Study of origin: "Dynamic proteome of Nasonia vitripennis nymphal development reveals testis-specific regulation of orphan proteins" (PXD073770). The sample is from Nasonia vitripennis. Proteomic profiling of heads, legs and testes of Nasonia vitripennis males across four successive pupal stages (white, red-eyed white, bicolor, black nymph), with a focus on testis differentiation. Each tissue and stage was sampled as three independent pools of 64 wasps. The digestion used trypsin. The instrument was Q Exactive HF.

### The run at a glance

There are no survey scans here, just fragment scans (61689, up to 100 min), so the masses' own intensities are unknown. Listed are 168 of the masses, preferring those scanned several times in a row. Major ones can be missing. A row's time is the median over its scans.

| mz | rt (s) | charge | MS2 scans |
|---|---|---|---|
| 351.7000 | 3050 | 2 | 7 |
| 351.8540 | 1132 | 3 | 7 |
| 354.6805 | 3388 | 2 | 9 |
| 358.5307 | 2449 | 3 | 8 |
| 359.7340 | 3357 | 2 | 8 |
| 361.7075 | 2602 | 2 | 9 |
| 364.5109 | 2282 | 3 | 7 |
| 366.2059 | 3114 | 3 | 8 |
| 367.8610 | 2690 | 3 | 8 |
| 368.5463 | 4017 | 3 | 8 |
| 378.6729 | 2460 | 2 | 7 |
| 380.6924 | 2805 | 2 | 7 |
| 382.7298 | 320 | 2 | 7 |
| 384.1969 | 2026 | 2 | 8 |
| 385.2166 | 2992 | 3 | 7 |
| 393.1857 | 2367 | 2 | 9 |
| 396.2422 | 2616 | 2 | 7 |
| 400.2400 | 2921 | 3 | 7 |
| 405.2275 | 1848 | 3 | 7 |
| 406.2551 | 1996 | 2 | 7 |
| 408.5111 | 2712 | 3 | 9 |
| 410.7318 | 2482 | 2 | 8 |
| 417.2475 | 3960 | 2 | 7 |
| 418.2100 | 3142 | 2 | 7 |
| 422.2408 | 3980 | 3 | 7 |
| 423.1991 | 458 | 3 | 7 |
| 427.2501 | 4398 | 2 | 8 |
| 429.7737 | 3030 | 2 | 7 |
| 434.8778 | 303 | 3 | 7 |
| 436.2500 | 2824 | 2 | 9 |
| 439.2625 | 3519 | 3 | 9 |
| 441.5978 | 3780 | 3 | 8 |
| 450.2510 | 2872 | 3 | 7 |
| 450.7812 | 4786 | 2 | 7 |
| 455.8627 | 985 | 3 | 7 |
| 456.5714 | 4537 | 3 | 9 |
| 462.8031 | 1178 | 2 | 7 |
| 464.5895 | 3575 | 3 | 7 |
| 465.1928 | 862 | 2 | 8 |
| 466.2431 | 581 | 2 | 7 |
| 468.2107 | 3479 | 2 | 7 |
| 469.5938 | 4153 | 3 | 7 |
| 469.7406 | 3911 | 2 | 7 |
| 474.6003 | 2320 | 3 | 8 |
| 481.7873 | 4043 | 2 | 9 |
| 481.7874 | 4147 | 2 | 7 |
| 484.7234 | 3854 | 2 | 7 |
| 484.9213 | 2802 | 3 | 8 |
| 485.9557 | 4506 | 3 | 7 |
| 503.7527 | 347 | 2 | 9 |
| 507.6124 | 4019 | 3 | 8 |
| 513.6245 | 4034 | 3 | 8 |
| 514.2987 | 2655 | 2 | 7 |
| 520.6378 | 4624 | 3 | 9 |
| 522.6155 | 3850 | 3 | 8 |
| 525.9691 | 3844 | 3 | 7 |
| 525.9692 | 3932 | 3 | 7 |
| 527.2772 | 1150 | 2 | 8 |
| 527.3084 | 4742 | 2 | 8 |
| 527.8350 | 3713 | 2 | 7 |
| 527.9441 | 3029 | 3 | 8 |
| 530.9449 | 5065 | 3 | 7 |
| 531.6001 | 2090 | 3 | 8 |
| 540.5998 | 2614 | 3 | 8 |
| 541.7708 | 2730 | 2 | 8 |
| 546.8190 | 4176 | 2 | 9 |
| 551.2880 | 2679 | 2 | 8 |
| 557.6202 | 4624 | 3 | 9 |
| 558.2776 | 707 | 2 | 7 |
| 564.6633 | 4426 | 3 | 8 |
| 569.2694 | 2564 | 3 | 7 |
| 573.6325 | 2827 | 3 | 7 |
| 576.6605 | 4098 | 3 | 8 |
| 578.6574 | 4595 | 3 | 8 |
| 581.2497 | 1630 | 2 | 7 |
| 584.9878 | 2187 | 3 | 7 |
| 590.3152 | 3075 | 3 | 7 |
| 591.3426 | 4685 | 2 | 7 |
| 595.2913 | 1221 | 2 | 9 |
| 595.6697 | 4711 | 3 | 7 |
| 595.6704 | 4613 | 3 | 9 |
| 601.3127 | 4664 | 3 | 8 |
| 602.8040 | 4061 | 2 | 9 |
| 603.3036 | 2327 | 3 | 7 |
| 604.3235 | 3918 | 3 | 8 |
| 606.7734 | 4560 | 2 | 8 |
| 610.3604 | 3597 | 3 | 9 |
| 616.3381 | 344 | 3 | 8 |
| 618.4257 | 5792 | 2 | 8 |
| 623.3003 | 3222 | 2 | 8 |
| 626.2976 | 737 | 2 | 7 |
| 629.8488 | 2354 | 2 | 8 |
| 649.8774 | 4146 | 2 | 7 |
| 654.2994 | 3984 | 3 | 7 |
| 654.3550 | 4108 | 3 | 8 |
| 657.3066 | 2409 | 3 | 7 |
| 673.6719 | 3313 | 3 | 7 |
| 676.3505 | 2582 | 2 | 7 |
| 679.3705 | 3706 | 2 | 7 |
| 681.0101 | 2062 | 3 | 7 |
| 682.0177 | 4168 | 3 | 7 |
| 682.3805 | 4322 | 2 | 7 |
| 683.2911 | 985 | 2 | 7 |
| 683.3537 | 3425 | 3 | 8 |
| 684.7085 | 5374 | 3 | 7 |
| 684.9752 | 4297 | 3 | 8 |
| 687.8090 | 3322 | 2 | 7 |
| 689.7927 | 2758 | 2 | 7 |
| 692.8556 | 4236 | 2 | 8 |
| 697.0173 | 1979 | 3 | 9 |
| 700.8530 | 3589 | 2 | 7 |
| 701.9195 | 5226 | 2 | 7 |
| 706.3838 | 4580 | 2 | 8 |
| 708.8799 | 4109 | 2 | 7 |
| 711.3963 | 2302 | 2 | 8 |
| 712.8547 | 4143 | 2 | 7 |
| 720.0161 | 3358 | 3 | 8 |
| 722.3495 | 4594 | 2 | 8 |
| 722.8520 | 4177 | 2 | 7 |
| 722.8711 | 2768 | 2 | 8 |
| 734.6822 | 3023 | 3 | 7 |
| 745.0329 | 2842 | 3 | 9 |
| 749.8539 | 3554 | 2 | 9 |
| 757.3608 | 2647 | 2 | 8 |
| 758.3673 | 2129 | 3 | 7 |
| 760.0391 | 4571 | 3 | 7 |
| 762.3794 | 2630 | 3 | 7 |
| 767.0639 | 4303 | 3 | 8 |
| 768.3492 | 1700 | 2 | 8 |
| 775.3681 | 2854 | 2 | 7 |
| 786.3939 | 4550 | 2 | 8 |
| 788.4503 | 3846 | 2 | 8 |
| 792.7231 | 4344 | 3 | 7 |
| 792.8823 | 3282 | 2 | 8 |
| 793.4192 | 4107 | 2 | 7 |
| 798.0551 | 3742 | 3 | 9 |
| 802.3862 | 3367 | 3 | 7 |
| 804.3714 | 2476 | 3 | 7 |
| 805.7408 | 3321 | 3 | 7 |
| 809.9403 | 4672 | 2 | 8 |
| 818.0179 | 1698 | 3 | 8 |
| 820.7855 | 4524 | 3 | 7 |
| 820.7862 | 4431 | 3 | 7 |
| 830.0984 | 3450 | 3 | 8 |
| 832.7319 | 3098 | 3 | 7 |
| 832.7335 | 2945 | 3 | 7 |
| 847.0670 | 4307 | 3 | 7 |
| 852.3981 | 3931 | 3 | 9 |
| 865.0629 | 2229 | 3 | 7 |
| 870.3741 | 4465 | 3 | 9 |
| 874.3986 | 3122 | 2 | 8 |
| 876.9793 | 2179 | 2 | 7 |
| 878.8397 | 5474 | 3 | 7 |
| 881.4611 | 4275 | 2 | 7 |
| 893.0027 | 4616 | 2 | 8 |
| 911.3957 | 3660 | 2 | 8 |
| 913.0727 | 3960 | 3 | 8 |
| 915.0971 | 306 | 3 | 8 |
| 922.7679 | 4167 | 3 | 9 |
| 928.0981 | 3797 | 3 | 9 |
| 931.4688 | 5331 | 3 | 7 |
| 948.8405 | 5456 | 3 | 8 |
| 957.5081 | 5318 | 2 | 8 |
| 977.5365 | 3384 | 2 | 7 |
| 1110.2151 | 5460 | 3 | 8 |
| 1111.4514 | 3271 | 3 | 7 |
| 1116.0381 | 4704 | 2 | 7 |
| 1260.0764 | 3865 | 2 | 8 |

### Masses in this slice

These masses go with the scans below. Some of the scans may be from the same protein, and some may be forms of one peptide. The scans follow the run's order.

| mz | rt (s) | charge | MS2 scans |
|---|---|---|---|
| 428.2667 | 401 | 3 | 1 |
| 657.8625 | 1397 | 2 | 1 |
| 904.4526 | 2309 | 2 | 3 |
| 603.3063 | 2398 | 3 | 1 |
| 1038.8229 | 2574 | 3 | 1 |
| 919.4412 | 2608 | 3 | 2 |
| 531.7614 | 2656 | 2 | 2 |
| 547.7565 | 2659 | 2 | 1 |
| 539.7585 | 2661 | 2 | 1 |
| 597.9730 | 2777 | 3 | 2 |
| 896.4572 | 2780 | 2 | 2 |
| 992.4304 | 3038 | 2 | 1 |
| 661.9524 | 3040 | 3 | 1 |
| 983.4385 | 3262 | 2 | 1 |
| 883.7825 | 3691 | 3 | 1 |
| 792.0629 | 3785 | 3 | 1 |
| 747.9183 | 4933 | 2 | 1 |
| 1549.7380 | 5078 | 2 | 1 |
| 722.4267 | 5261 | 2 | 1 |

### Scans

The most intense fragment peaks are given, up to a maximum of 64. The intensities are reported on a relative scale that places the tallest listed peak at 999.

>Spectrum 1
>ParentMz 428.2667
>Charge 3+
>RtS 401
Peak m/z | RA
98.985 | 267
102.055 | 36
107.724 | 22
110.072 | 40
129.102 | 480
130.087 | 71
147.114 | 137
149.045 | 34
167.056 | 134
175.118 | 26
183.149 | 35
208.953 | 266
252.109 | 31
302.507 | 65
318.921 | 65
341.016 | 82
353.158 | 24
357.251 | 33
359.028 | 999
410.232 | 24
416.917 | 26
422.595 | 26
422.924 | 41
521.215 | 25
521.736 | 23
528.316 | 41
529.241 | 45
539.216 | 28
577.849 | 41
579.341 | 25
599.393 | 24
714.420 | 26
Labelled peaks: y1 +K = 147.114, y3 +PL = 357.251, y5 +NK = 599.393, y6 +D = 714.420, y9 2+ +NKV = 528.316, y10 2+ +V = 577.849, y1-H2O = 129.102, y1-NH3 = 130.087, precursor-NH3 3+ = 422.595
Sequence: KVNKVDNKPLK, probability 0.90

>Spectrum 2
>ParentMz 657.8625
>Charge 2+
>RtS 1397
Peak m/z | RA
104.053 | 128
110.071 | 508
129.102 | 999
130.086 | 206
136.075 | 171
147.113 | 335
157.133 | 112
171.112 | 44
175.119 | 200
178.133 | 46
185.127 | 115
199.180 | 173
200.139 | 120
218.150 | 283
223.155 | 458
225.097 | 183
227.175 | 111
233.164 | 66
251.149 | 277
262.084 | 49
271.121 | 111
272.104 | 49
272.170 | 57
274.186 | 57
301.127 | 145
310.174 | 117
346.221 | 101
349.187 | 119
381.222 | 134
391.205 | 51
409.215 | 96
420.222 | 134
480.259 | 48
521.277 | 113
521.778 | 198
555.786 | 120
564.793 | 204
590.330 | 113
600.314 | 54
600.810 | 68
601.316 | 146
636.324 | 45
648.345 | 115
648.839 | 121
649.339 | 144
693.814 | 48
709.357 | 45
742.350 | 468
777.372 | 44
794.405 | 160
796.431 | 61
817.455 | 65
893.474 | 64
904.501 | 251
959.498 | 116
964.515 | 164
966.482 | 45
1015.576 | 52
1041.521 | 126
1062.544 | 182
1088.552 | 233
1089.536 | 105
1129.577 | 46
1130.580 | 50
Labelled peaks: y1 +K = 147.113, y2 +Y = 310.174, y7 = 959.498, y7 2+ = 480.259, y8 +E = 1088.552, y9 2+ +L = 601.316, b2 +LL = 227.175, y1-H2O = 129.102, y1-NH3 = 130.086, a2 = 199.180, precursor-NH3 2+ = 649.339, imm H = 110.071, imm Y = 136.075
Sequence: LLEERNHIYK, probability 0.75
Looks chimeric with: IASHSQVAVAMAK, 2+, precursor 656.86. Ions: b2 = 185.127, y2 = 218.150, y3 = 349.187, y6 = 590.330, y8 = 817.455, b10 = 964.515

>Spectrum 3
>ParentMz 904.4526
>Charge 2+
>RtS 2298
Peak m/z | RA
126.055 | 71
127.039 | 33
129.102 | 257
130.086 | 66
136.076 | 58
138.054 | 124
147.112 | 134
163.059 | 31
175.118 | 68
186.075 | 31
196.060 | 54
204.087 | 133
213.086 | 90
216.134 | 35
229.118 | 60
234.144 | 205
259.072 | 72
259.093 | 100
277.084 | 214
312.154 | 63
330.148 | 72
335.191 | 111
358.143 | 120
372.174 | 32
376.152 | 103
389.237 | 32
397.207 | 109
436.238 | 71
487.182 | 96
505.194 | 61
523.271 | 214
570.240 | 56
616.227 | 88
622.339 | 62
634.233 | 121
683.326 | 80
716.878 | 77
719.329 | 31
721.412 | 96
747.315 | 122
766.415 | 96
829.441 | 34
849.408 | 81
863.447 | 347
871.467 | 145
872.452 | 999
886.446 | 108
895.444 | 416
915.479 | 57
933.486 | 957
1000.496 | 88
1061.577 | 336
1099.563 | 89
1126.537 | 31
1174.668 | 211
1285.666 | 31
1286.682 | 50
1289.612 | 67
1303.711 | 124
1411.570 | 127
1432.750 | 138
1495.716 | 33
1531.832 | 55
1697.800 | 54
Labelled peaks: y1 +K = 147.112, y2 +S = 234.144, y3 +T = 335.191, y4 +T = 436.238, y5 +S = 523.271, y6 +V = 622.339, y7 +V = 721.412, y9 +PD = 933.486, y10 +K = 1061.577, y11 +L = 1174.668, y12 +E = 1303.711, y13 +E = 1432.750, y13 2+ = 716.878, y14 +V = 1531.832, y14 2+ = 766.415, b2 +EM(+15.99) = 277.084, b3 +V = 376.152, b4 +E = 505.194, b5 +E = 634.233, b6 +L = 747.315, y1-H2O = 129.102, y1-NH3 = 130.086, y2-H2O = 216.134, y9-H2O = 915.479, y12-NH3 = 1286.682, b2-CH4SO = 213.086, b2-H2O = 259.072, b3-CH4SO = 312.154, b3-H2O = 358.143, b4-H2O = 487.182, b5-CH4SO = 570.240, b5-H2O = 616.227, b6-CH4SO = 683.326, a6 = 719.329, precursor-CH4SO 2+ = 872.452, precursor-H2O 2+ = 895.444, internal VE = 229.118, internal EE = 259.093, internal EEL = 372.174
Sequence: EM(+15.99)VEELKPDVVSTTSK, probability 0.99

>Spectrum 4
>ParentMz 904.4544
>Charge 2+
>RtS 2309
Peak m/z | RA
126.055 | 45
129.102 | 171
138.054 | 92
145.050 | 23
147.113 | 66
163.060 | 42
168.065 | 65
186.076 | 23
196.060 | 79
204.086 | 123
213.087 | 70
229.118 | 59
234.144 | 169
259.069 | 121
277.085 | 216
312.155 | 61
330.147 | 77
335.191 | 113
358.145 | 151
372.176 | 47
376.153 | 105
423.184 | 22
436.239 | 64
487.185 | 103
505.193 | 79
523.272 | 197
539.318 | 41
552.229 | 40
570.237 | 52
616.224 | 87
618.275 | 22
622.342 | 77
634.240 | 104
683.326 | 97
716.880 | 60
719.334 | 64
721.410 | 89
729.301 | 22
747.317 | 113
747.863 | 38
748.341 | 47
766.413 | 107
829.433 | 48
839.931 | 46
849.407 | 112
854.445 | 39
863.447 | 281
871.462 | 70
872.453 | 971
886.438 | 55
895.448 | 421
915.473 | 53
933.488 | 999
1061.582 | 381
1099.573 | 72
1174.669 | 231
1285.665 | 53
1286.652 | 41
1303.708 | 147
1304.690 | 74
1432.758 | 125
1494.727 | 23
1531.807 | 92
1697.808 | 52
The same precursor as scan 3 and at about the same time. The peaks in common include scan 3's y9, y10, y11, y12, y13, y13 2+, y14 and y14 2+.
Labelled peaks: y1 +K = 147.113, y2 +S = 234.144, y3 +T = 335.191, y4 +T = 436.239, y5 +S = 523.272, y6 +V = 622.342, y7 +V = 721.410, y9 +PD = 933.488, y10 +K = 1061.582, y11 +L = 1174.669, y12 +E = 1303.708, y13 +E = 1432.758, y13 2+ = 716.880, y14 +V = 1531.807, y14 2+ = 766.413, y15 2+ +M(+15.99) = 839.931, b2 +EM(+15.99) = 277.085, b3 +V = 376.153, b4 +E = 505.193, b5 +E = 634.240, b6 +L = 747.317, y1-H2O = 129.102, y9-H2O = 915.473, b2-CH4SO = 213.087, b3-CH4SO = 312.155, b3-H2O = 358.145, b4-H2O = 487.185, b5-CH4SO = 570.237, b5-H2O = 616.224, b6-CH4SO = 683.326, b6-H2O = 729.301, precursor-CH4SO 2+ = 872.453, precursor-H2O 2+ = 895.448, internal VE = 229.118, internal EEL = 372.176
Sequence: EM(+15.99)VEELKPDVVSTTSK, probability 0.99

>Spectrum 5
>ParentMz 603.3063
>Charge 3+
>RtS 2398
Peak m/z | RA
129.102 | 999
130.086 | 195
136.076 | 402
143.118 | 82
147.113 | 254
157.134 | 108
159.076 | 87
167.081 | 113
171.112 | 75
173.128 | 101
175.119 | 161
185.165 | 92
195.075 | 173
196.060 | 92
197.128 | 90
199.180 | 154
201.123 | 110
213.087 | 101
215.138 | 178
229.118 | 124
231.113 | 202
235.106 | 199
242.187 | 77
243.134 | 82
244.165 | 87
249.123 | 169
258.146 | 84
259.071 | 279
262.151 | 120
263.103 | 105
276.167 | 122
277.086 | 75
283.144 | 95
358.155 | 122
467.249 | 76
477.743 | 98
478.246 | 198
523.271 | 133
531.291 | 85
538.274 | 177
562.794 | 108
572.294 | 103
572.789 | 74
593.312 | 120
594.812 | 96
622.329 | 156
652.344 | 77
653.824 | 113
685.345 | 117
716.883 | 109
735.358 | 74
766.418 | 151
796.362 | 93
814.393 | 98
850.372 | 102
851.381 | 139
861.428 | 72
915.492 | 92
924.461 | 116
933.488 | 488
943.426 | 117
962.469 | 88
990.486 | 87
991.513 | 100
Same neutral mass as scan 4, at another charge. Shared peaks include scan 4's b2, y1, y5, y6, y9, y13 2+ and y14 2+.
Labelled peaks: y1 +K = 147.113, y5 = 523.271, y6 +V = 622.329, y9 +PDV = 933.488, y9 2+ = 467.249, y10 2+ +K = 531.291, y13 2+ +EEL = 716.883, y14 2+ +V = 766.418, b2 +EM(+15.99) = 277.086, y1-H2O = 129.102, y1-NH3 = 130.086, y9-H2O = 915.492, b2-CH4SO = 213.087, b2-H2O = 259.071
Sequence: EM(+15.99)VEELKPDVVSTTSK, probability 0.90

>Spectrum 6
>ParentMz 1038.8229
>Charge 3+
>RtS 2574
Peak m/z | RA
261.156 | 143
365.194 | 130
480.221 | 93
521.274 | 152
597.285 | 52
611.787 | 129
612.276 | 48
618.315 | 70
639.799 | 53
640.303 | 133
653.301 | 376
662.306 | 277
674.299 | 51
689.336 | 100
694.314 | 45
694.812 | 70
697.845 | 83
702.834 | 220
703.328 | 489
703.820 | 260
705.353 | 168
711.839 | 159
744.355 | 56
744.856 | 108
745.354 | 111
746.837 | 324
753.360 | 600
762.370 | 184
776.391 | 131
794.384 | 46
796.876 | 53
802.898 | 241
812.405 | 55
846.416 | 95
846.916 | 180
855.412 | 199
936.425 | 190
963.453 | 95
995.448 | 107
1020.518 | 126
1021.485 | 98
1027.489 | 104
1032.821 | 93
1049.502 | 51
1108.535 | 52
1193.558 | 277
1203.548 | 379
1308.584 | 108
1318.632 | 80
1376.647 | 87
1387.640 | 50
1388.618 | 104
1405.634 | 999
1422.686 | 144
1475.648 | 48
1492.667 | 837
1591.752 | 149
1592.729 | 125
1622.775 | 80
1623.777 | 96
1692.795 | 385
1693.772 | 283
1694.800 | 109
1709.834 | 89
Labelled peaks: y2 +NK = 261.156, y6 = 618.315, y7 +S = 705.353, y8 +A = 776.391, y9 +C(+57.02) = 936.425, y10 +L = 1049.502, y12 +GS = 1193.558, y12 2+ = 597.285, y13 +D = 1308.584, y14 +P = 1405.634, y14 2+ = 703.328, y15 +S = 1492.667, y15 2+ = 746.837, y16 +V = 1591.752, y17 +T = 1692.795, b3 +INH = 365.194, b4 +N(+0.98) = 480.221, b6 +GH = 674.299, b9 +TGY = 995.448, b10 +L = 1108.535, b11 2+ +N = 611.787, b12 2+ +T = 662.306, b13 +V = 1422.686, b13 2+ = 711.839, b14 2+ +T = 762.370, b15 +V = 1622.775, b16 +S = 1709.834, b16 2+ = 855.412, y14-H2O = 1387.640, y14-NH3 = 1388.618, y14-H2O 2+ = 694.314, y14-NH3 2+ = 694.812, y15-NH3 = 1475.648, b12-H2O 2+ = 653.301, b13-H2O 2+ = 702.834, b14-H2O 2+ = 753.360, b15-H2O 2+ = 802.898, b16-H2O 2+ = 846.416, b16-NH3 2+ = 846.916, precursor-H2O 3+ = 1032.821, b15 M+1 = 1623.777
Sequence: INHN(+0.98)GHTGYLNTVTVSPDGSLC(+57.02)ASGGKDNK, probability 0.98

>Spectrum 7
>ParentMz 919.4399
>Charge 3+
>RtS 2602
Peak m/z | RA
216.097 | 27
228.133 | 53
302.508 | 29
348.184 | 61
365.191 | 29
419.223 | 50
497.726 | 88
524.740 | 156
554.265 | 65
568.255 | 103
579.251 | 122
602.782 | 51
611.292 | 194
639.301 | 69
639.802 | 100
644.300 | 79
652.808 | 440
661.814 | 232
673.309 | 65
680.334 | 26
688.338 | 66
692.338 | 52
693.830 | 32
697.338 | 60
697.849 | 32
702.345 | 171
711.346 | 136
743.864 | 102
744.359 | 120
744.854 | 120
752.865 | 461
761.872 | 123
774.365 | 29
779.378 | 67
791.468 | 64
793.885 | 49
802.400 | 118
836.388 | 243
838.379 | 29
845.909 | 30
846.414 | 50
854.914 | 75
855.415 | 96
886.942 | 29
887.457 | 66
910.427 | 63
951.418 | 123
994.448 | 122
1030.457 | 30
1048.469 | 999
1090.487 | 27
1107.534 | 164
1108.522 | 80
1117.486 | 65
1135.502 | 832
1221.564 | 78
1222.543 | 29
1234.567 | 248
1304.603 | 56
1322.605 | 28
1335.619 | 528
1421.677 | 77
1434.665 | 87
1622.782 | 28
Labelled peaks: y4 = 348.184, y5 +A = 419.223, y6 +C(+57.02) = 579.251, y7 +L = 692.338, y8 +S = 779.378, y9 +G = 836.388, y10 +D = 951.418, y11 +P = 1048.469, y11 2+ = 524.740, y12 +S = 1135.502, y12 2+ = 568.255, y13 +V = 1234.567, y14 +T = 1335.619, y15 +V = 1434.665, b2 +IN = 228.133, b3 +H = 365.191, b6 +NGH = 673.309, b7 +T = 774.365, b9 +GY = 994.448, b9 2+ = 497.726, b10 +L = 1107.534, b10 2+ = 554.265, b11 +N = 1221.564, b11 2+ = 611.292, b12 +T = 1322.605, b12 2+ = 661.814, b13 +V = 1421.677, b13 2+ = 711.346, b14 2+ +T = 761.872, b16 2+ +VS = 854.914, y11-H2O = 1030.457, y12-H2O = 1117.486, b10-NH3 = 1090.487, b11-NH3 2+ = 602.782, b12-H2O = 1304.603, b12-H2O 2+ = 652.808, b13-H2O 2+ = 702.345, b14-H2O 2+ = 752.865, b15-H2O 2+ = 802.400, b16-H2O 2+ = 845.909, b16-NH3 2+ = 846.414, internal NT = 216.097, b16 2+ M+1 = 855.415
Sequence: INHNGHTGYLNTVTVSPDGSLC(+57.02)ASGGK, probability 0.99

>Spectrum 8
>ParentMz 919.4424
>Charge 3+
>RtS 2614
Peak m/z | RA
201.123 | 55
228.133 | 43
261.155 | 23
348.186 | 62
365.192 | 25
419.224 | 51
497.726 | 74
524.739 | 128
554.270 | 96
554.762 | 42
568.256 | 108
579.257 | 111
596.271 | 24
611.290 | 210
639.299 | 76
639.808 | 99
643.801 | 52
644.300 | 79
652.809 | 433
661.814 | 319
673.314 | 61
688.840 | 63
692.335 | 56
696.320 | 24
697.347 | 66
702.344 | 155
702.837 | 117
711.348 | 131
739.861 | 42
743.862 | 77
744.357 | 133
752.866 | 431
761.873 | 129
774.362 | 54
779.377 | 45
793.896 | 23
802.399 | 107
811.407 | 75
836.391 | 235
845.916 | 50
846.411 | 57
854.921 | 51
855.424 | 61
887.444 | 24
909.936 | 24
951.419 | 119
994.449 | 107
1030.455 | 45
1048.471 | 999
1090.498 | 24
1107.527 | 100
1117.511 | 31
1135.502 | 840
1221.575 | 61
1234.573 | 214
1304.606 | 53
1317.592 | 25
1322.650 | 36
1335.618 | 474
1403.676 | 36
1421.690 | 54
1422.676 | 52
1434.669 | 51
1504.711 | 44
The same precursor as scan 7 and at about the same time. Recurring here: scan 7's y9, y10, y11, y11 2+, y12, y12 2+, y13 and y14.
Labelled peaks: y3 +GGK = 261.155, y4 +S = 348.186, y5 +A = 419.224, y6 +C(+57.02) = 579.257, y7 +L = 692.335, y8 +S = 779.377, y9 +G = 836.391, y10 +D = 951.419, y11 +P = 1048.471, y11 2+ = 524.739, y12 +S = 1135.502, y12 2+ = 568.256, y13 +V = 1234.573, y14 +T = 1335.618, b2 +IN = 228.133, b3 +H = 365.192, b6 +NGH = 673.314, b7 +T = 774.362, b9 +GY = 994.449, b9 2+ = 497.726, b10 +L = 1107.527, b10 2+ = 554.270, b11 +N = 1221.575, b11 2+ = 611.290, b12 2+ +T = 661.814, b13 +V = 1421.690, b13 2+ = 711.348, b14 2+ +T = 761.873, b15 2+ +V = 811.407, b16 2+ +S = 854.921, y11-H2O = 1030.455, b10-NH3 = 1090.498, b12-H2O = 1304.606, b12-H2O 2+ = 652.809, b13-H2O = 1403.676, b13-H2O 2+ = 702.344, b13-NH3 2+ = 702.837, b14-H2O 2+ = 752.866, b15-H2O 2+ = 802.399, b16-H2O 2+ = 845.916, b16-NH3 2+ = 846.411, internal TV = 201.123, b16 2+ M+1 = 855.424
Sequence: INHNGHTGYLNTVTVSPDGSLC(+57.02)ASGGK, probability 0.99

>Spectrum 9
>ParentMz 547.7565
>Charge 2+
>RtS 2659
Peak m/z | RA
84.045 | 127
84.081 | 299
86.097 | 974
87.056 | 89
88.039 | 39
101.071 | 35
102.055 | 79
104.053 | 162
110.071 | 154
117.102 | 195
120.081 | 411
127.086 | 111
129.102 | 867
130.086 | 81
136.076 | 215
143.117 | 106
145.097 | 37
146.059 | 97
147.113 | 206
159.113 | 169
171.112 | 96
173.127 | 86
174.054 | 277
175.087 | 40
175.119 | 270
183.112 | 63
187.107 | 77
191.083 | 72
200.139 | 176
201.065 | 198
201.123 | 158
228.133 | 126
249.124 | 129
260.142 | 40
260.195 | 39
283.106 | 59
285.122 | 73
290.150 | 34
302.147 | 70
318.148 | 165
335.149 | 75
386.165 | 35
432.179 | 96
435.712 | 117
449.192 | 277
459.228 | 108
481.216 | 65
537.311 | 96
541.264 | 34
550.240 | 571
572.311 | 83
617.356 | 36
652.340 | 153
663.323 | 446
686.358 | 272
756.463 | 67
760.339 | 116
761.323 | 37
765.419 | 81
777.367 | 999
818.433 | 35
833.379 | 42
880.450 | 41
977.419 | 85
Labelled peaks: y1 +R = 175.119, y2 +C(+57.02) = 335.149, y3 +N = 449.192, y4 +T = 550.240, y5 +L = 663.323, y6 +N = 777.367, b2 +VW(+31.99) = 318.148, y6-NH3 = 760.339, y7-H2O = 977.419, a2 = 290.150, imm L/I = 86.097, imm N = 87.056
Sequence: VW(+31.99)NLTNC(+57.02)R, probability 0.90

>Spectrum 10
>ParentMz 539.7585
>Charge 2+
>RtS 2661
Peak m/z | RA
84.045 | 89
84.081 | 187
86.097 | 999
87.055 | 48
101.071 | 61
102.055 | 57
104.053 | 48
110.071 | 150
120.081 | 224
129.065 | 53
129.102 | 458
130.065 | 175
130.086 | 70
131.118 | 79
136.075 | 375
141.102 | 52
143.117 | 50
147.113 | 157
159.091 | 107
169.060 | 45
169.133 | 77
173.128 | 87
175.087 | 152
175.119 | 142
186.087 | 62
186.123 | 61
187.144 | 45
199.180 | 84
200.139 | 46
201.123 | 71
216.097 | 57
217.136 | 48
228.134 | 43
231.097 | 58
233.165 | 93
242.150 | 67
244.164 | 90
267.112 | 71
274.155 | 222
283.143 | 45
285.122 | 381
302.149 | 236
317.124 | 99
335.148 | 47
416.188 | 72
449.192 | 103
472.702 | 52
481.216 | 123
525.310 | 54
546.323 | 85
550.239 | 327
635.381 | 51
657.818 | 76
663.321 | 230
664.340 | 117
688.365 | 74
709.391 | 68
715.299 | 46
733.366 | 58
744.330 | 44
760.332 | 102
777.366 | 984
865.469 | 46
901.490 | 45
Compared with scan 9, the neutral mass is about 16.00 Da lighter. Shared peaks include that scan's y1, y2, y3, y4, y5 and y6. Shifted by that mass: that scan's b2 to 302.149.
Labelled peaks: y1 +R = 175.119, y2 +C(+57.02) = 335.148, y3 +N = 449.192, y4 +T = 550.239, y5 +L = 663.321, y6 +N = 777.366, b2 +VW(+15.99) = 302.149, b3 +N = 416.188, y4-NH3 2+ = 267.112, y6-NH3 = 760.332, y7-H2O 2+ = 481.216, a2 = 274.155, internal NL-CO = 200.139, internal TN = 216.097, internal NL = 228.134, internal W(+15.99)N = 317.124, imm L/I = 86.097, imm N = 87.055, imm W = 159.091
Sequence: VW(+15.99)NLTNC(+57.02)R, probability 0.75

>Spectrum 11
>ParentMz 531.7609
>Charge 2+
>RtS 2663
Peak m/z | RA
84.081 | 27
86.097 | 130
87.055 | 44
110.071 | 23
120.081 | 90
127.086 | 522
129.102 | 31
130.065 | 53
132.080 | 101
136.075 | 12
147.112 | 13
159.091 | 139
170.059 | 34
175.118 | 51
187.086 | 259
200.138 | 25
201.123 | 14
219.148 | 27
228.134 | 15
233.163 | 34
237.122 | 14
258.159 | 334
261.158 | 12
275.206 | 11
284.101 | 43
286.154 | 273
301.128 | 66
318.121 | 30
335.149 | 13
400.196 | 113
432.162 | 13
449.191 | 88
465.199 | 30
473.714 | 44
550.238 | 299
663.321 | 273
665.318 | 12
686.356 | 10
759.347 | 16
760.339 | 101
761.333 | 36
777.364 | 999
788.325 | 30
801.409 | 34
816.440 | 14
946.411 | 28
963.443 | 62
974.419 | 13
Relative to scan 9, the neutral mass is about 31.99 Da lighter. Shared peaks include scan 9's y1, y2, y3, y4, y5 and y6. Moved by the same mass: that scan's b2 to 286.154.
Labelled peaks: y1 +R = 175.118, y2 +C(+57.02) = 335.149, y3 +N = 449.191, y4 +T = 550.238, y5 +L = 663.321, y6 +N = 777.364, y7 +W = 963.443, b2 +VW = 286.154, b3 +N = 400.196, y2-NH3 = 318.121, y3-NH3 = 432.162, y6-H2O = 759.347, y6-NH3 = 760.339, y7-NH3 = 946.411, y7-NH3 2+ = 473.714, a2 = 258.159, internal NL-CO = 200.138, internal NL = 228.134, internal WN = 301.128, imm L/I = 86.097, imm N = 87.055, imm W = 159.091
Sequence: VWNLTNC(+57.02)R, probability 0.99

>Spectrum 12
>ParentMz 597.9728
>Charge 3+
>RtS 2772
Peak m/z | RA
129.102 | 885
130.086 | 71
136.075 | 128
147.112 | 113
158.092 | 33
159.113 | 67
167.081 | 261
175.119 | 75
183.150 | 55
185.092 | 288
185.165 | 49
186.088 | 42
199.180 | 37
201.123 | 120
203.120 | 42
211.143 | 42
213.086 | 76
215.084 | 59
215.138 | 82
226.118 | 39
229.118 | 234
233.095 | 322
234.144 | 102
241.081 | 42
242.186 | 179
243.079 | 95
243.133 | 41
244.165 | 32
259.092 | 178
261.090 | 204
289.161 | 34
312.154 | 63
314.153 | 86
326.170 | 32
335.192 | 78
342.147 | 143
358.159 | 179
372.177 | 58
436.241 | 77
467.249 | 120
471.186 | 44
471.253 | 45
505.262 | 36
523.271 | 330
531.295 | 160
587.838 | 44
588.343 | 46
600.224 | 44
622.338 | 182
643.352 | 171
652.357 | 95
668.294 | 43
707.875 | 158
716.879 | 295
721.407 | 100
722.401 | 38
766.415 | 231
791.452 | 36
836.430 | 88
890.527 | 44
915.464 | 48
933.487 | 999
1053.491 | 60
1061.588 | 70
Compared with scan 3, this peptide measures about 15.99 Da lighter. The peaks in common include scan 3's y4, y5, y6, y7, y9, y10, y13 2+ and y14 2+. Shifted by that mass: that scan's b2 to 261.090.
Labelled peaks: y1 +K = 147.112, y2 +S = 234.144, y3 +T = 335.192, y4 +T = 436.241, y5 +S = 523.271, y6 +V = 622.338, y7 +V = 721.407, y8 +D = 836.430, y9 +P = 933.487, y9 2+ = 467.249, y10 +K = 1061.588, y10 2+ = 531.295, y11 2+ +L = 587.838, y12 2+ +E = 652.357, y13 2+ +E = 716.879, y14 2+ +V = 766.415, b2 +EM = 261.090, y1-H2O = 129.102, y1-NH3 = 130.086, y5-H2O = 505.262, y12-H2O 2+ = 643.352, y13-H2O 2+ = 707.875, b2-H2O = 243.079, b3-H2O = 342.147, b4-H2O = 471.186, b5-H2O = 600.224, b9-H2O = 1053.491, a2 = 233.095, internal PD-CO = 185.092, internal VE-CO = 201.123, internal PD = 213.086, internal EL-CO = 215.138, internal VE = 229.118, internal EE-H2O = 241.081, internal LK = 242.186, internal EL = 243.133, internal EE = 259.092, internal PDV = 312.154, internal VEE = 358.159, internal EEL = 372.177, y11 2+ M+1 = 588.343
Sequence: EMVEELKPDVVSTTSK, probability 0.99

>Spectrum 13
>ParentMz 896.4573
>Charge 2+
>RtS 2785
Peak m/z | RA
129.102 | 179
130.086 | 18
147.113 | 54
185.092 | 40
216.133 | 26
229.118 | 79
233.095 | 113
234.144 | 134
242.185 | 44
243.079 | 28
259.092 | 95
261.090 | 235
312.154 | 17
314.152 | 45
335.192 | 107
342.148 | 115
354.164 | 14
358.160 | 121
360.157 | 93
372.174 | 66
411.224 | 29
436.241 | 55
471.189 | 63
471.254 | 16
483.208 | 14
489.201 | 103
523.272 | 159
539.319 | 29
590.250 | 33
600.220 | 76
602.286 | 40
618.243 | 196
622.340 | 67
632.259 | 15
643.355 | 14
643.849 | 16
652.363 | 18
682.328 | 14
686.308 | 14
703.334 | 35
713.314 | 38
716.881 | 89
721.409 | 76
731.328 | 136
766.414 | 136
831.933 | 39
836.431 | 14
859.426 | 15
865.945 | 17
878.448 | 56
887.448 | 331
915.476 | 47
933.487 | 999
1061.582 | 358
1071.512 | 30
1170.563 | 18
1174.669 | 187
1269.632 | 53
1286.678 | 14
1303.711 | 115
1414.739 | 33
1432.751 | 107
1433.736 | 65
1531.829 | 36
The same neutral mass as scan 12, in a different charge state and at about the same time. The peaks in common include scan 12's y6, y7, y8, y9, y10, y12 2+, y13 2+ and y14 2+.
Labelled peaks: y1 +K = 147.113, y2 +S = 234.144, y3 +T = 335.192, y4 +T = 436.241, y5 +S = 523.272, y6 +V = 622.340, y7 +V = 721.409, y8 +D = 836.431, y9 +P = 933.487, y10 +K = 1061.582, y11 +L = 1174.669, y12 +E = 1303.711, y12 2+ = 652.363, y13 +E = 1432.751, y13 2+ = 716.881, y14 +V = 1531.829, y14 2+ = 766.414, y15 2+ +M = 831.933, b2 +EM = 261.090, b3 +V = 360.157, b4 +E = 489.201, b5 +E = 618.243, b6 +L = 731.328, b7 +K = 859.426, b9 +PD = 1071.512, b10 +V = 1170.563, b11 +V = 1269.632, y1-H2O = 129.102, y1-NH3 = 130.086, y2-H2O = 216.133, y9-H2O = 915.476, y12-NH3 = 1286.678, y12-H2O 2+ = 643.355, y12-NH3 2+ = 643.849, y13-H2O = 1414.739, b2-H2O = 243.079, b3-H2O = 342.148, b4-H2O = 471.189, b6-H2O = 713.314, a2 = 233.095, a5 = 590.250, a6 = 703.334, precursor-H2O 2+ = 887.448, internal VE = 229.118, internal LK = 242.185, internal EE = 259.092, internal PDV = 312.154, internal EEL-H2O = 354.164, internal VEE = 358.160, internal EEL = 372.174, internal PDVV = 411.224
Sequence: EMVEELKPDVVSTTSK, probability 0.99

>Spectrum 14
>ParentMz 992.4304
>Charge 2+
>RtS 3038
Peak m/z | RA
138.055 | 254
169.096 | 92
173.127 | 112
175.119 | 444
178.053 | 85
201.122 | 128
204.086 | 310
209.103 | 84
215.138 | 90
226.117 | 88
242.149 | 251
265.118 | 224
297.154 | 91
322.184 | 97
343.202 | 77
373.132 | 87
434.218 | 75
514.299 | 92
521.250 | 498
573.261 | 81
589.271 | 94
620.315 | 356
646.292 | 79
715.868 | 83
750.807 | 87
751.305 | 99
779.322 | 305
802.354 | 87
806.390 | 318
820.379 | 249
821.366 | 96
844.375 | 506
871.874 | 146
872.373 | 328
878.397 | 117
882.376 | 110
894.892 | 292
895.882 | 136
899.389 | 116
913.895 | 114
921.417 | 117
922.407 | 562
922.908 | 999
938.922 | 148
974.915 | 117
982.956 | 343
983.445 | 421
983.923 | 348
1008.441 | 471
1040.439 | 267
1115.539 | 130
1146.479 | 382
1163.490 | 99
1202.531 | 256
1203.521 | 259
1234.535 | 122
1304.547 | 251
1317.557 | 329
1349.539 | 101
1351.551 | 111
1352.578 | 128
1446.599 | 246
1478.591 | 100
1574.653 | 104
Labelled peaks: none made
Sequence: not identified

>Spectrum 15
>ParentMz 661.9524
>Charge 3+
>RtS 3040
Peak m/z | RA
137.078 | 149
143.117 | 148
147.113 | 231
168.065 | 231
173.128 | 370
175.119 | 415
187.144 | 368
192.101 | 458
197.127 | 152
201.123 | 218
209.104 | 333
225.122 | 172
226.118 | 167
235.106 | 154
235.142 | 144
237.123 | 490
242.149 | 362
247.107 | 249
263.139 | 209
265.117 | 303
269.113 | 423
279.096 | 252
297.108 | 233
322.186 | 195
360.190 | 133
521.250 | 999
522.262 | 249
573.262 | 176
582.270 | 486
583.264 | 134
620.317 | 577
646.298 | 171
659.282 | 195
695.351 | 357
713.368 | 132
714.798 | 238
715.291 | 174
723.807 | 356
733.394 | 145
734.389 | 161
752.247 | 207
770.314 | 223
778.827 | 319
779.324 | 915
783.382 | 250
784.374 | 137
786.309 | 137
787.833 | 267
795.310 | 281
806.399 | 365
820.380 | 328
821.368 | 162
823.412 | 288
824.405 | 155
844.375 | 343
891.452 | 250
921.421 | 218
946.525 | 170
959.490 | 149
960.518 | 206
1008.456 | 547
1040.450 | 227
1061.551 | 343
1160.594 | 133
Labelled peaks: none made
Sequence: no peptide assigned

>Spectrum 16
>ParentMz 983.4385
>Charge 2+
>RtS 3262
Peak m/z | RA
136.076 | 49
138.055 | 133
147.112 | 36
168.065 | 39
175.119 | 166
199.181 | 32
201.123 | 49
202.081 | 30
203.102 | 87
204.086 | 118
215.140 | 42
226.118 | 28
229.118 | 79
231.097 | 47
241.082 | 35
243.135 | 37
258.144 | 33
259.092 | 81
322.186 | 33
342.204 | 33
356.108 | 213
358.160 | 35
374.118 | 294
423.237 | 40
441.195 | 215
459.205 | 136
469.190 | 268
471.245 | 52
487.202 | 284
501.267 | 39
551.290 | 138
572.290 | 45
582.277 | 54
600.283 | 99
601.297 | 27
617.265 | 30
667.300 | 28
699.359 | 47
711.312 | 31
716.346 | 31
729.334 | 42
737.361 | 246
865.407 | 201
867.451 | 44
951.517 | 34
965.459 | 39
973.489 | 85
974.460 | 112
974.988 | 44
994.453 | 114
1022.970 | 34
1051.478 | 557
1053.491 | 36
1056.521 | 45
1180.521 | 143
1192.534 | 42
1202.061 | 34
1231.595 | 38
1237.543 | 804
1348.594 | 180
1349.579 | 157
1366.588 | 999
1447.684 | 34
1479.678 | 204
Labelled peaks: y1 +R = 175.119, y2 +F = 322.186, y3 +T = 423.237, y4 +Q = 551.290, y6 +GE = 737.361, y7 +Q = 865.407, y8 +E = 994.453, y9 +G = 1051.478, y10 +E = 1180.521, y11 +G = 1237.543, y12 +E = 1366.588, y13 +I = 1479.678, b2 +EE = 259.092, b3 +D = 374.118, b4 +L = 487.202, b5 +I = 600.283, b6 +E = 729.334, y12-H2O = 1348.594, y12-NH3 = 1349.579, b2-H2O = 241.082, b3-H2O = 356.108, b4-H2O = 469.190, b5-H2O = 582.277, b6-H2O = 711.312, a2 = 231.097, a4 = 459.205, a5 = 572.290, internal DL-CO = 201.123, internal IE-CO = 215.140, internal DL = 229.118, internal IE = 243.135, internal DLI = 342.204, internal EDL = 358.160, internal EDLI = 471.245
Sequence: EEDLIEGEGEQGEQTFR, probability 0.99

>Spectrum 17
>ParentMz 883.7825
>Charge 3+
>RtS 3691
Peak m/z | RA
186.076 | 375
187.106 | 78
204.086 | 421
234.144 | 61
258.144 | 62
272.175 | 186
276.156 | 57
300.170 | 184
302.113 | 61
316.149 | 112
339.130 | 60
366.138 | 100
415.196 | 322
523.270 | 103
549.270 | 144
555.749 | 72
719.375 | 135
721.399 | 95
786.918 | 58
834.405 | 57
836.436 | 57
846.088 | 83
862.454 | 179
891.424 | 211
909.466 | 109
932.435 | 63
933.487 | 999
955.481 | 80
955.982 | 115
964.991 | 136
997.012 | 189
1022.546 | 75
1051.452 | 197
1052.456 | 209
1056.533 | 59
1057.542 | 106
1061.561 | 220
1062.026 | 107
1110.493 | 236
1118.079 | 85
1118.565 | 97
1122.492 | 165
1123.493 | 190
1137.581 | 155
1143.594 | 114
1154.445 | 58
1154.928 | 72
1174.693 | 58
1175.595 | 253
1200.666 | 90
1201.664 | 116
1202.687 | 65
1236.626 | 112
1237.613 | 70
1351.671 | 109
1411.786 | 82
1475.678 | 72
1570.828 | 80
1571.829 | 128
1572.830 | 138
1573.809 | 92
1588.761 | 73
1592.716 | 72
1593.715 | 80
Compared with scan 4, the neutral mass is about 841.43 Da heavier. The peaks in common include scan 4's y2, y5, y7 and y9. Moved by the same mass: scan 4's b5 to 1475.678 (b12 here), b6 to 1588.761 (b13 here).
Labelled peaks: y2 +SK = 234.144, y5 +STT = 523.270, y7 +VV = 721.399, y8 +D = 836.436, y9 +P = 933.487, y18 2+ = 997.012, y20 2+ +LE = 1118.079, y21 2+ +D = 1175.595, y22 3+ +W = 846.088, b2 +IW = 300.170, b3 +D = 415.196, b12 = 1475.678, b13 +L = 1588.761, y21-CH4SO 2+ = 1143.594, b16-H2O 2+ = 955.982, a2 = 272.175, precursor-CH4SO 3+ = 862.454
Sequence: IWDLEGKEM(+15.99)VEELKPDVVSTTSK, probability 0.90
Looks chimeric with: SVEVDVDLGYADDKLK, 2+, precursor 883.45. Ions: b2 = 187.106, b3 = 316.149, y8 = 909.466, y9 = 1022.546, y10 = 1137.581, y12 = 1351.671

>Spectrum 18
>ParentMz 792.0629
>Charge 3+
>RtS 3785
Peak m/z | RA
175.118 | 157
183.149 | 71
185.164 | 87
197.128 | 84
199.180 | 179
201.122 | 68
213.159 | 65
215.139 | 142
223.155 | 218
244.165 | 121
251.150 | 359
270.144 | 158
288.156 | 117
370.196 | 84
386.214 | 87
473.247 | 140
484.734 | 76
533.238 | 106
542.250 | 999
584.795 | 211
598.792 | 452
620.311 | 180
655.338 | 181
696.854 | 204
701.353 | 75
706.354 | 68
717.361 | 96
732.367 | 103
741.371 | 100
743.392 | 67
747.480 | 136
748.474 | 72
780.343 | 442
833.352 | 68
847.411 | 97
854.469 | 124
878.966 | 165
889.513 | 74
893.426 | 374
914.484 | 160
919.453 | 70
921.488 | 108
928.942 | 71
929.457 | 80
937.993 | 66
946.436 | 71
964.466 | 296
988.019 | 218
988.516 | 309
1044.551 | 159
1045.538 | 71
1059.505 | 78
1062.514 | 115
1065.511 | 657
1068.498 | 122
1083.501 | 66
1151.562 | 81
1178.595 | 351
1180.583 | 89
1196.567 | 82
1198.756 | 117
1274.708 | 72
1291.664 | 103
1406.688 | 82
Labelled peaks: y1 +R = 175.118, y3 +PN = 386.214, y4 +S = 473.247, y5 +F = 620.311, y6 +C(+57.02) = 780.343, y7 +L = 893.426, y8 +A = 964.466, y9 +T = 1065.511, y10 +I = 1178.595, y11 +I = 1291.664, y12 +D = 1406.688, y18 2+ = 1062.514, b2 +HL = 251.150, b6 = 717.361, b8 2+ +HN = 484.734, b9 +D = 1083.501, b9 2+ = 542.250, b10 +I = 1196.567, b10 2+ = 598.792, b11 2+ +I = 655.338, b13 2+ +TA = 741.371, b3-H2O = 370.196, b9-H2O 2+ = 533.238, b12-H2O 2+ = 696.854, b13-H2O 2+ = 732.367, a2 = 223.155, internal TL-H2O = 197.128, internal TL = 215.139
Sequence: HLHTLDHNDIITALC(+57.02)FSPNR, probability 0.99

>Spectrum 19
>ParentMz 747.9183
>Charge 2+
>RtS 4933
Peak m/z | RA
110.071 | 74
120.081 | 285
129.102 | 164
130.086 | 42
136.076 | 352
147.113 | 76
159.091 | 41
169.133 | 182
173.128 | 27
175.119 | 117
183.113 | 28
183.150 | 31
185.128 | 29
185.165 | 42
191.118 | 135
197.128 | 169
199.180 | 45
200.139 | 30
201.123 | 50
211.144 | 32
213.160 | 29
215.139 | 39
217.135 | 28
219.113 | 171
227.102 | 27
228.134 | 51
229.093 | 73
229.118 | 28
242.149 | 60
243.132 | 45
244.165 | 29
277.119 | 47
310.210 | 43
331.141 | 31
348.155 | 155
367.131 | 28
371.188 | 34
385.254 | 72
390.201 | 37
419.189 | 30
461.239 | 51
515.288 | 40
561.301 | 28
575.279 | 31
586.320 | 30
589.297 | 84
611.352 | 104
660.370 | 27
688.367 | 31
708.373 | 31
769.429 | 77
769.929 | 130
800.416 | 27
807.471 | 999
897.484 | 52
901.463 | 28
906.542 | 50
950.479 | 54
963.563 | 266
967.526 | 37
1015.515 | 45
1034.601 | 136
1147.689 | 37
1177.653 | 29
Labelled peaks: y1 +R = 175.119, y3 +PL = 385.254, y5 +PE = 611.352, y7 +PV = 807.471, y8 +V = 906.542, y9 +G = 963.563, y10 +A = 1034.601, y11 +L = 1147.689, b2 +AF = 219.113, b3 +E = 348.155, b4 +L = 461.239, b6 +AG = 589.297, b7 +V = 688.367, a2 = 191.118, a6 = 561.301, a7 = 660.370, internal VP-CO = 169.133, internal PL-CO = 183.150, internal LA = 185.128, internal VP = 197.128, internal PL = 211.144, internal EL-CO = 215.139, internal PE = 227.102, internal AGV = 228.134, internal LAG = 242.149, internal EL = 243.132, internal FE = 277.119, internal FEL = 390.201, imm F = 120.081
Sequence: AFELAGVPVPEPLR, probability 0.99

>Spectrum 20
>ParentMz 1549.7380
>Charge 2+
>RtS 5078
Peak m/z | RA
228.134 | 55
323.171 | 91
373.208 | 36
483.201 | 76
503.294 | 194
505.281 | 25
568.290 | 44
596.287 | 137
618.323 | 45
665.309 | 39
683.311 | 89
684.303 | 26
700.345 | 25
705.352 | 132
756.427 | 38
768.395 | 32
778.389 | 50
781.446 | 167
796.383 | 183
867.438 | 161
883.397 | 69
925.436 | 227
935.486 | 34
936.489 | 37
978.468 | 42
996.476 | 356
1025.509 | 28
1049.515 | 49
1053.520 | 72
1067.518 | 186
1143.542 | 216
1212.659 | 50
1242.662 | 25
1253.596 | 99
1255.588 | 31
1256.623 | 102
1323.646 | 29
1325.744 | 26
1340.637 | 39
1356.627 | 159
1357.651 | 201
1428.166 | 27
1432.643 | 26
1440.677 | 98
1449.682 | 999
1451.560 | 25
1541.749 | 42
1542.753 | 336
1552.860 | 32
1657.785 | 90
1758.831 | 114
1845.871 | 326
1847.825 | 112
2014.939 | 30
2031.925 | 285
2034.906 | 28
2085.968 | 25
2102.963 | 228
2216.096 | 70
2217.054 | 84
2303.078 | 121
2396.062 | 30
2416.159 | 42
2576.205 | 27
Labelled peaks: y4 = 503.294, y5 +D = 618.323, y6 +S = 705.352, y8 +GY = 925.436, y10 +FA = 1143.542, y11 +L = 1256.623, y12 +T = 1357.651, y14 +GQ = 1542.753, y15 +D = 1657.785, y16 +T = 1758.831, y17 +S = 1845.871, y18 +W = 2031.925, y20 +LA = 2216.096, y21 +S = 2303.078, y22 +L = 2416.159, y23 +C(+57.02) = 2576.205, y26 2+ +PPQ = 1449.682, b8 = 883.397, b9 +L = 996.476, b10 +A = 1067.518, b11 +W = 1253.596, b12 +S = 1340.637, b19 = 2102.963, y18-NH3 = 2014.939, y26-H2O 2+ = 1440.677, b9-H2O = 978.468, b10-H2O = 1049.515, b19-NH3 = 2085.968, internal PPQ = 323.171, internal PPQC(+57.02) = 483.201, internal PPQC(+57.02)L = 596.287
Sequence: AEPPQC(+57.02)LSLAWSTDGQTLFAGYSDNTIR, probability 0.99

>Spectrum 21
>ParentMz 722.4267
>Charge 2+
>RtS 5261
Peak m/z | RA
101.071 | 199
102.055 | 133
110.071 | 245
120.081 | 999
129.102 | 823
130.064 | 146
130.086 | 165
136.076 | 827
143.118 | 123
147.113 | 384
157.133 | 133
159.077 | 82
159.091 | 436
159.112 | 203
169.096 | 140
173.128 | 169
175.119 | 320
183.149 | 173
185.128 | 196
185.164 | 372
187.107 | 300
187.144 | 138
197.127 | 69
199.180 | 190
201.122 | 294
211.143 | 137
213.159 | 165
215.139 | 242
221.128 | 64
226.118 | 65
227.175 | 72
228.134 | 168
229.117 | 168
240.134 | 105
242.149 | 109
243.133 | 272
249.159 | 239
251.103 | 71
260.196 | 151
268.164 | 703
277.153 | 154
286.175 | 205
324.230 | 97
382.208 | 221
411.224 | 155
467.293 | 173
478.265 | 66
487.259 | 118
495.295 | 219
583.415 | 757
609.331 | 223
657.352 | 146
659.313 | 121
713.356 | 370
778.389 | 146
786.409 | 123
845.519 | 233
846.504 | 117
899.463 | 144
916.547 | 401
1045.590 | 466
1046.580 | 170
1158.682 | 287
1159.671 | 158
Labelled peaks: y1 +K = 147.113, y2 +I = 260.196, y5 +PLL = 583.415, y7 +FD = 845.519, y8 +A = 916.547, y9 +E = 1045.590, y10 +L = 1158.682, b2 +VS = 187.107, b3 +V = 286.175, y1-H2O = 129.102, y1-NH3 = 130.086, b2-H2O = 169.096, b3-H2O = 268.164, a2 = 159.112, internal PLL = 324.230, imm E = 102.055, imm F = 120.081
Sequence: VSVLEAFDPLLIK, probability 0.99

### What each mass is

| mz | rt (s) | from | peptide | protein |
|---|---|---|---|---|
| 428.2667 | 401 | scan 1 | KVNKVDNKPLK | Probable ATP-dependent RNA helicase DDX46 (A0A7M7TE35) |
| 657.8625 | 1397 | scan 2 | LLEERNHIYK (uncertain) | - |
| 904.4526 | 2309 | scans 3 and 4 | EM(+15.99)VEELKPDVVSTTSK | Small ribosomal subunit protein RACK1 (A0A7M7QRJ8) |
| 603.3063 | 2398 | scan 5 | EM(+15.99)VEELKPDVVSTTSK | Small ribosomal subunit protein RACK1 (A0A7M7QRJ8) |
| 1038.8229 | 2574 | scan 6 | INHN(+0.98)GHTGYLNTVTVSPDGSLC(+57.02)ASGGKDNK | Small ribosomal subunit protein RACK1 (A0A7M7QRJ8) |
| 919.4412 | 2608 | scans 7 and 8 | INHNGHTGYLNTVTVSPDGSLC(+57.02)ASGGK | Small ribosomal subunit protein RACK1 (A0A7M7QRJ8) |
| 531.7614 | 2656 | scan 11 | VWNLTNC(+57.02)R | Small ribosomal subunit protein RACK1 (A0A7M7QRJ8) |
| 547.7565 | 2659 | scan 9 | VW(+31.99)NLTNC(+57.02)R | Small ribosomal subunit protein RACK1 (A0A7M7QRJ8) |
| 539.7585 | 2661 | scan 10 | VW(+15.99)NLTNC(+57.02)R (uncertain) | Small ribosomal subunit protein RACK1 (A0A7M7QRJ8), if the peptide is right |
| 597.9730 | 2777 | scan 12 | EMVEELKPDVVSTTSK | Small ribosomal subunit protein RACK1 (A0A7M7QRJ8) |
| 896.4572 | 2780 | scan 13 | EMVEELKPDVVSTTSK | Small ribosomal subunit protein RACK1 (A0A7M7QRJ8) |
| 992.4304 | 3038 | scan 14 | not assigned | - |
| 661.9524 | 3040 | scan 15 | not assigned | - |
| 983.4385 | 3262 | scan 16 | EEDLIEGEGEQGEQTFR | Probable ATP-dependent RNA helicase DDX46 (A0A7M7TE35) |
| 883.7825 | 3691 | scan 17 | IWDLEGKEM(+15.99)VEELKPDVVSTTSK | Small ribosomal subunit protein RACK1 (A0A7M7QRJ8) |
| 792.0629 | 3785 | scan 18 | HLHTLDHNDIITALC(+57.02)FSPNR | Small ribosomal subunit protein RACK1 (A0A7M7QRJ8) |
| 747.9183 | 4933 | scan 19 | AFELAGVPVPEPLR | Probable ATP-dependent RNA helicase DDX46 (A0A7M7TE35) |
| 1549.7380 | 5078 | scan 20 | AEPPQC(+57.02)LSLAWSTDGQTLFAGYSDNTIR | Small ribosomal subunit protein RACK1 (A0A7M7QRJ8) |
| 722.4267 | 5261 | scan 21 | VSVLEAFDPLLIK | Phosphatidylinositol-4-phosphate 3-kinase (A0A7M7J335) |

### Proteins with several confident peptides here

- Scans 1, 16 and 19: 3 peptides of Probable ATP-dependent RNA helicase DDX46 (A0A7M7TE35). These scans cover residues 244-254, 739-752 and 921-937 of its 1039 residues.
- Scans 3, 4, 5, 6, 7, 8, 9, 11, 12, 13, 17, 18 and 20: 7 peptides of Small ribosomal subunit protein RACK1 (100117752, A0A7M7QRJ8). These scans cover residues 176-183, 186-215, 226-245 and 258-308 of its 317 residues. Scan 10 may belong here too.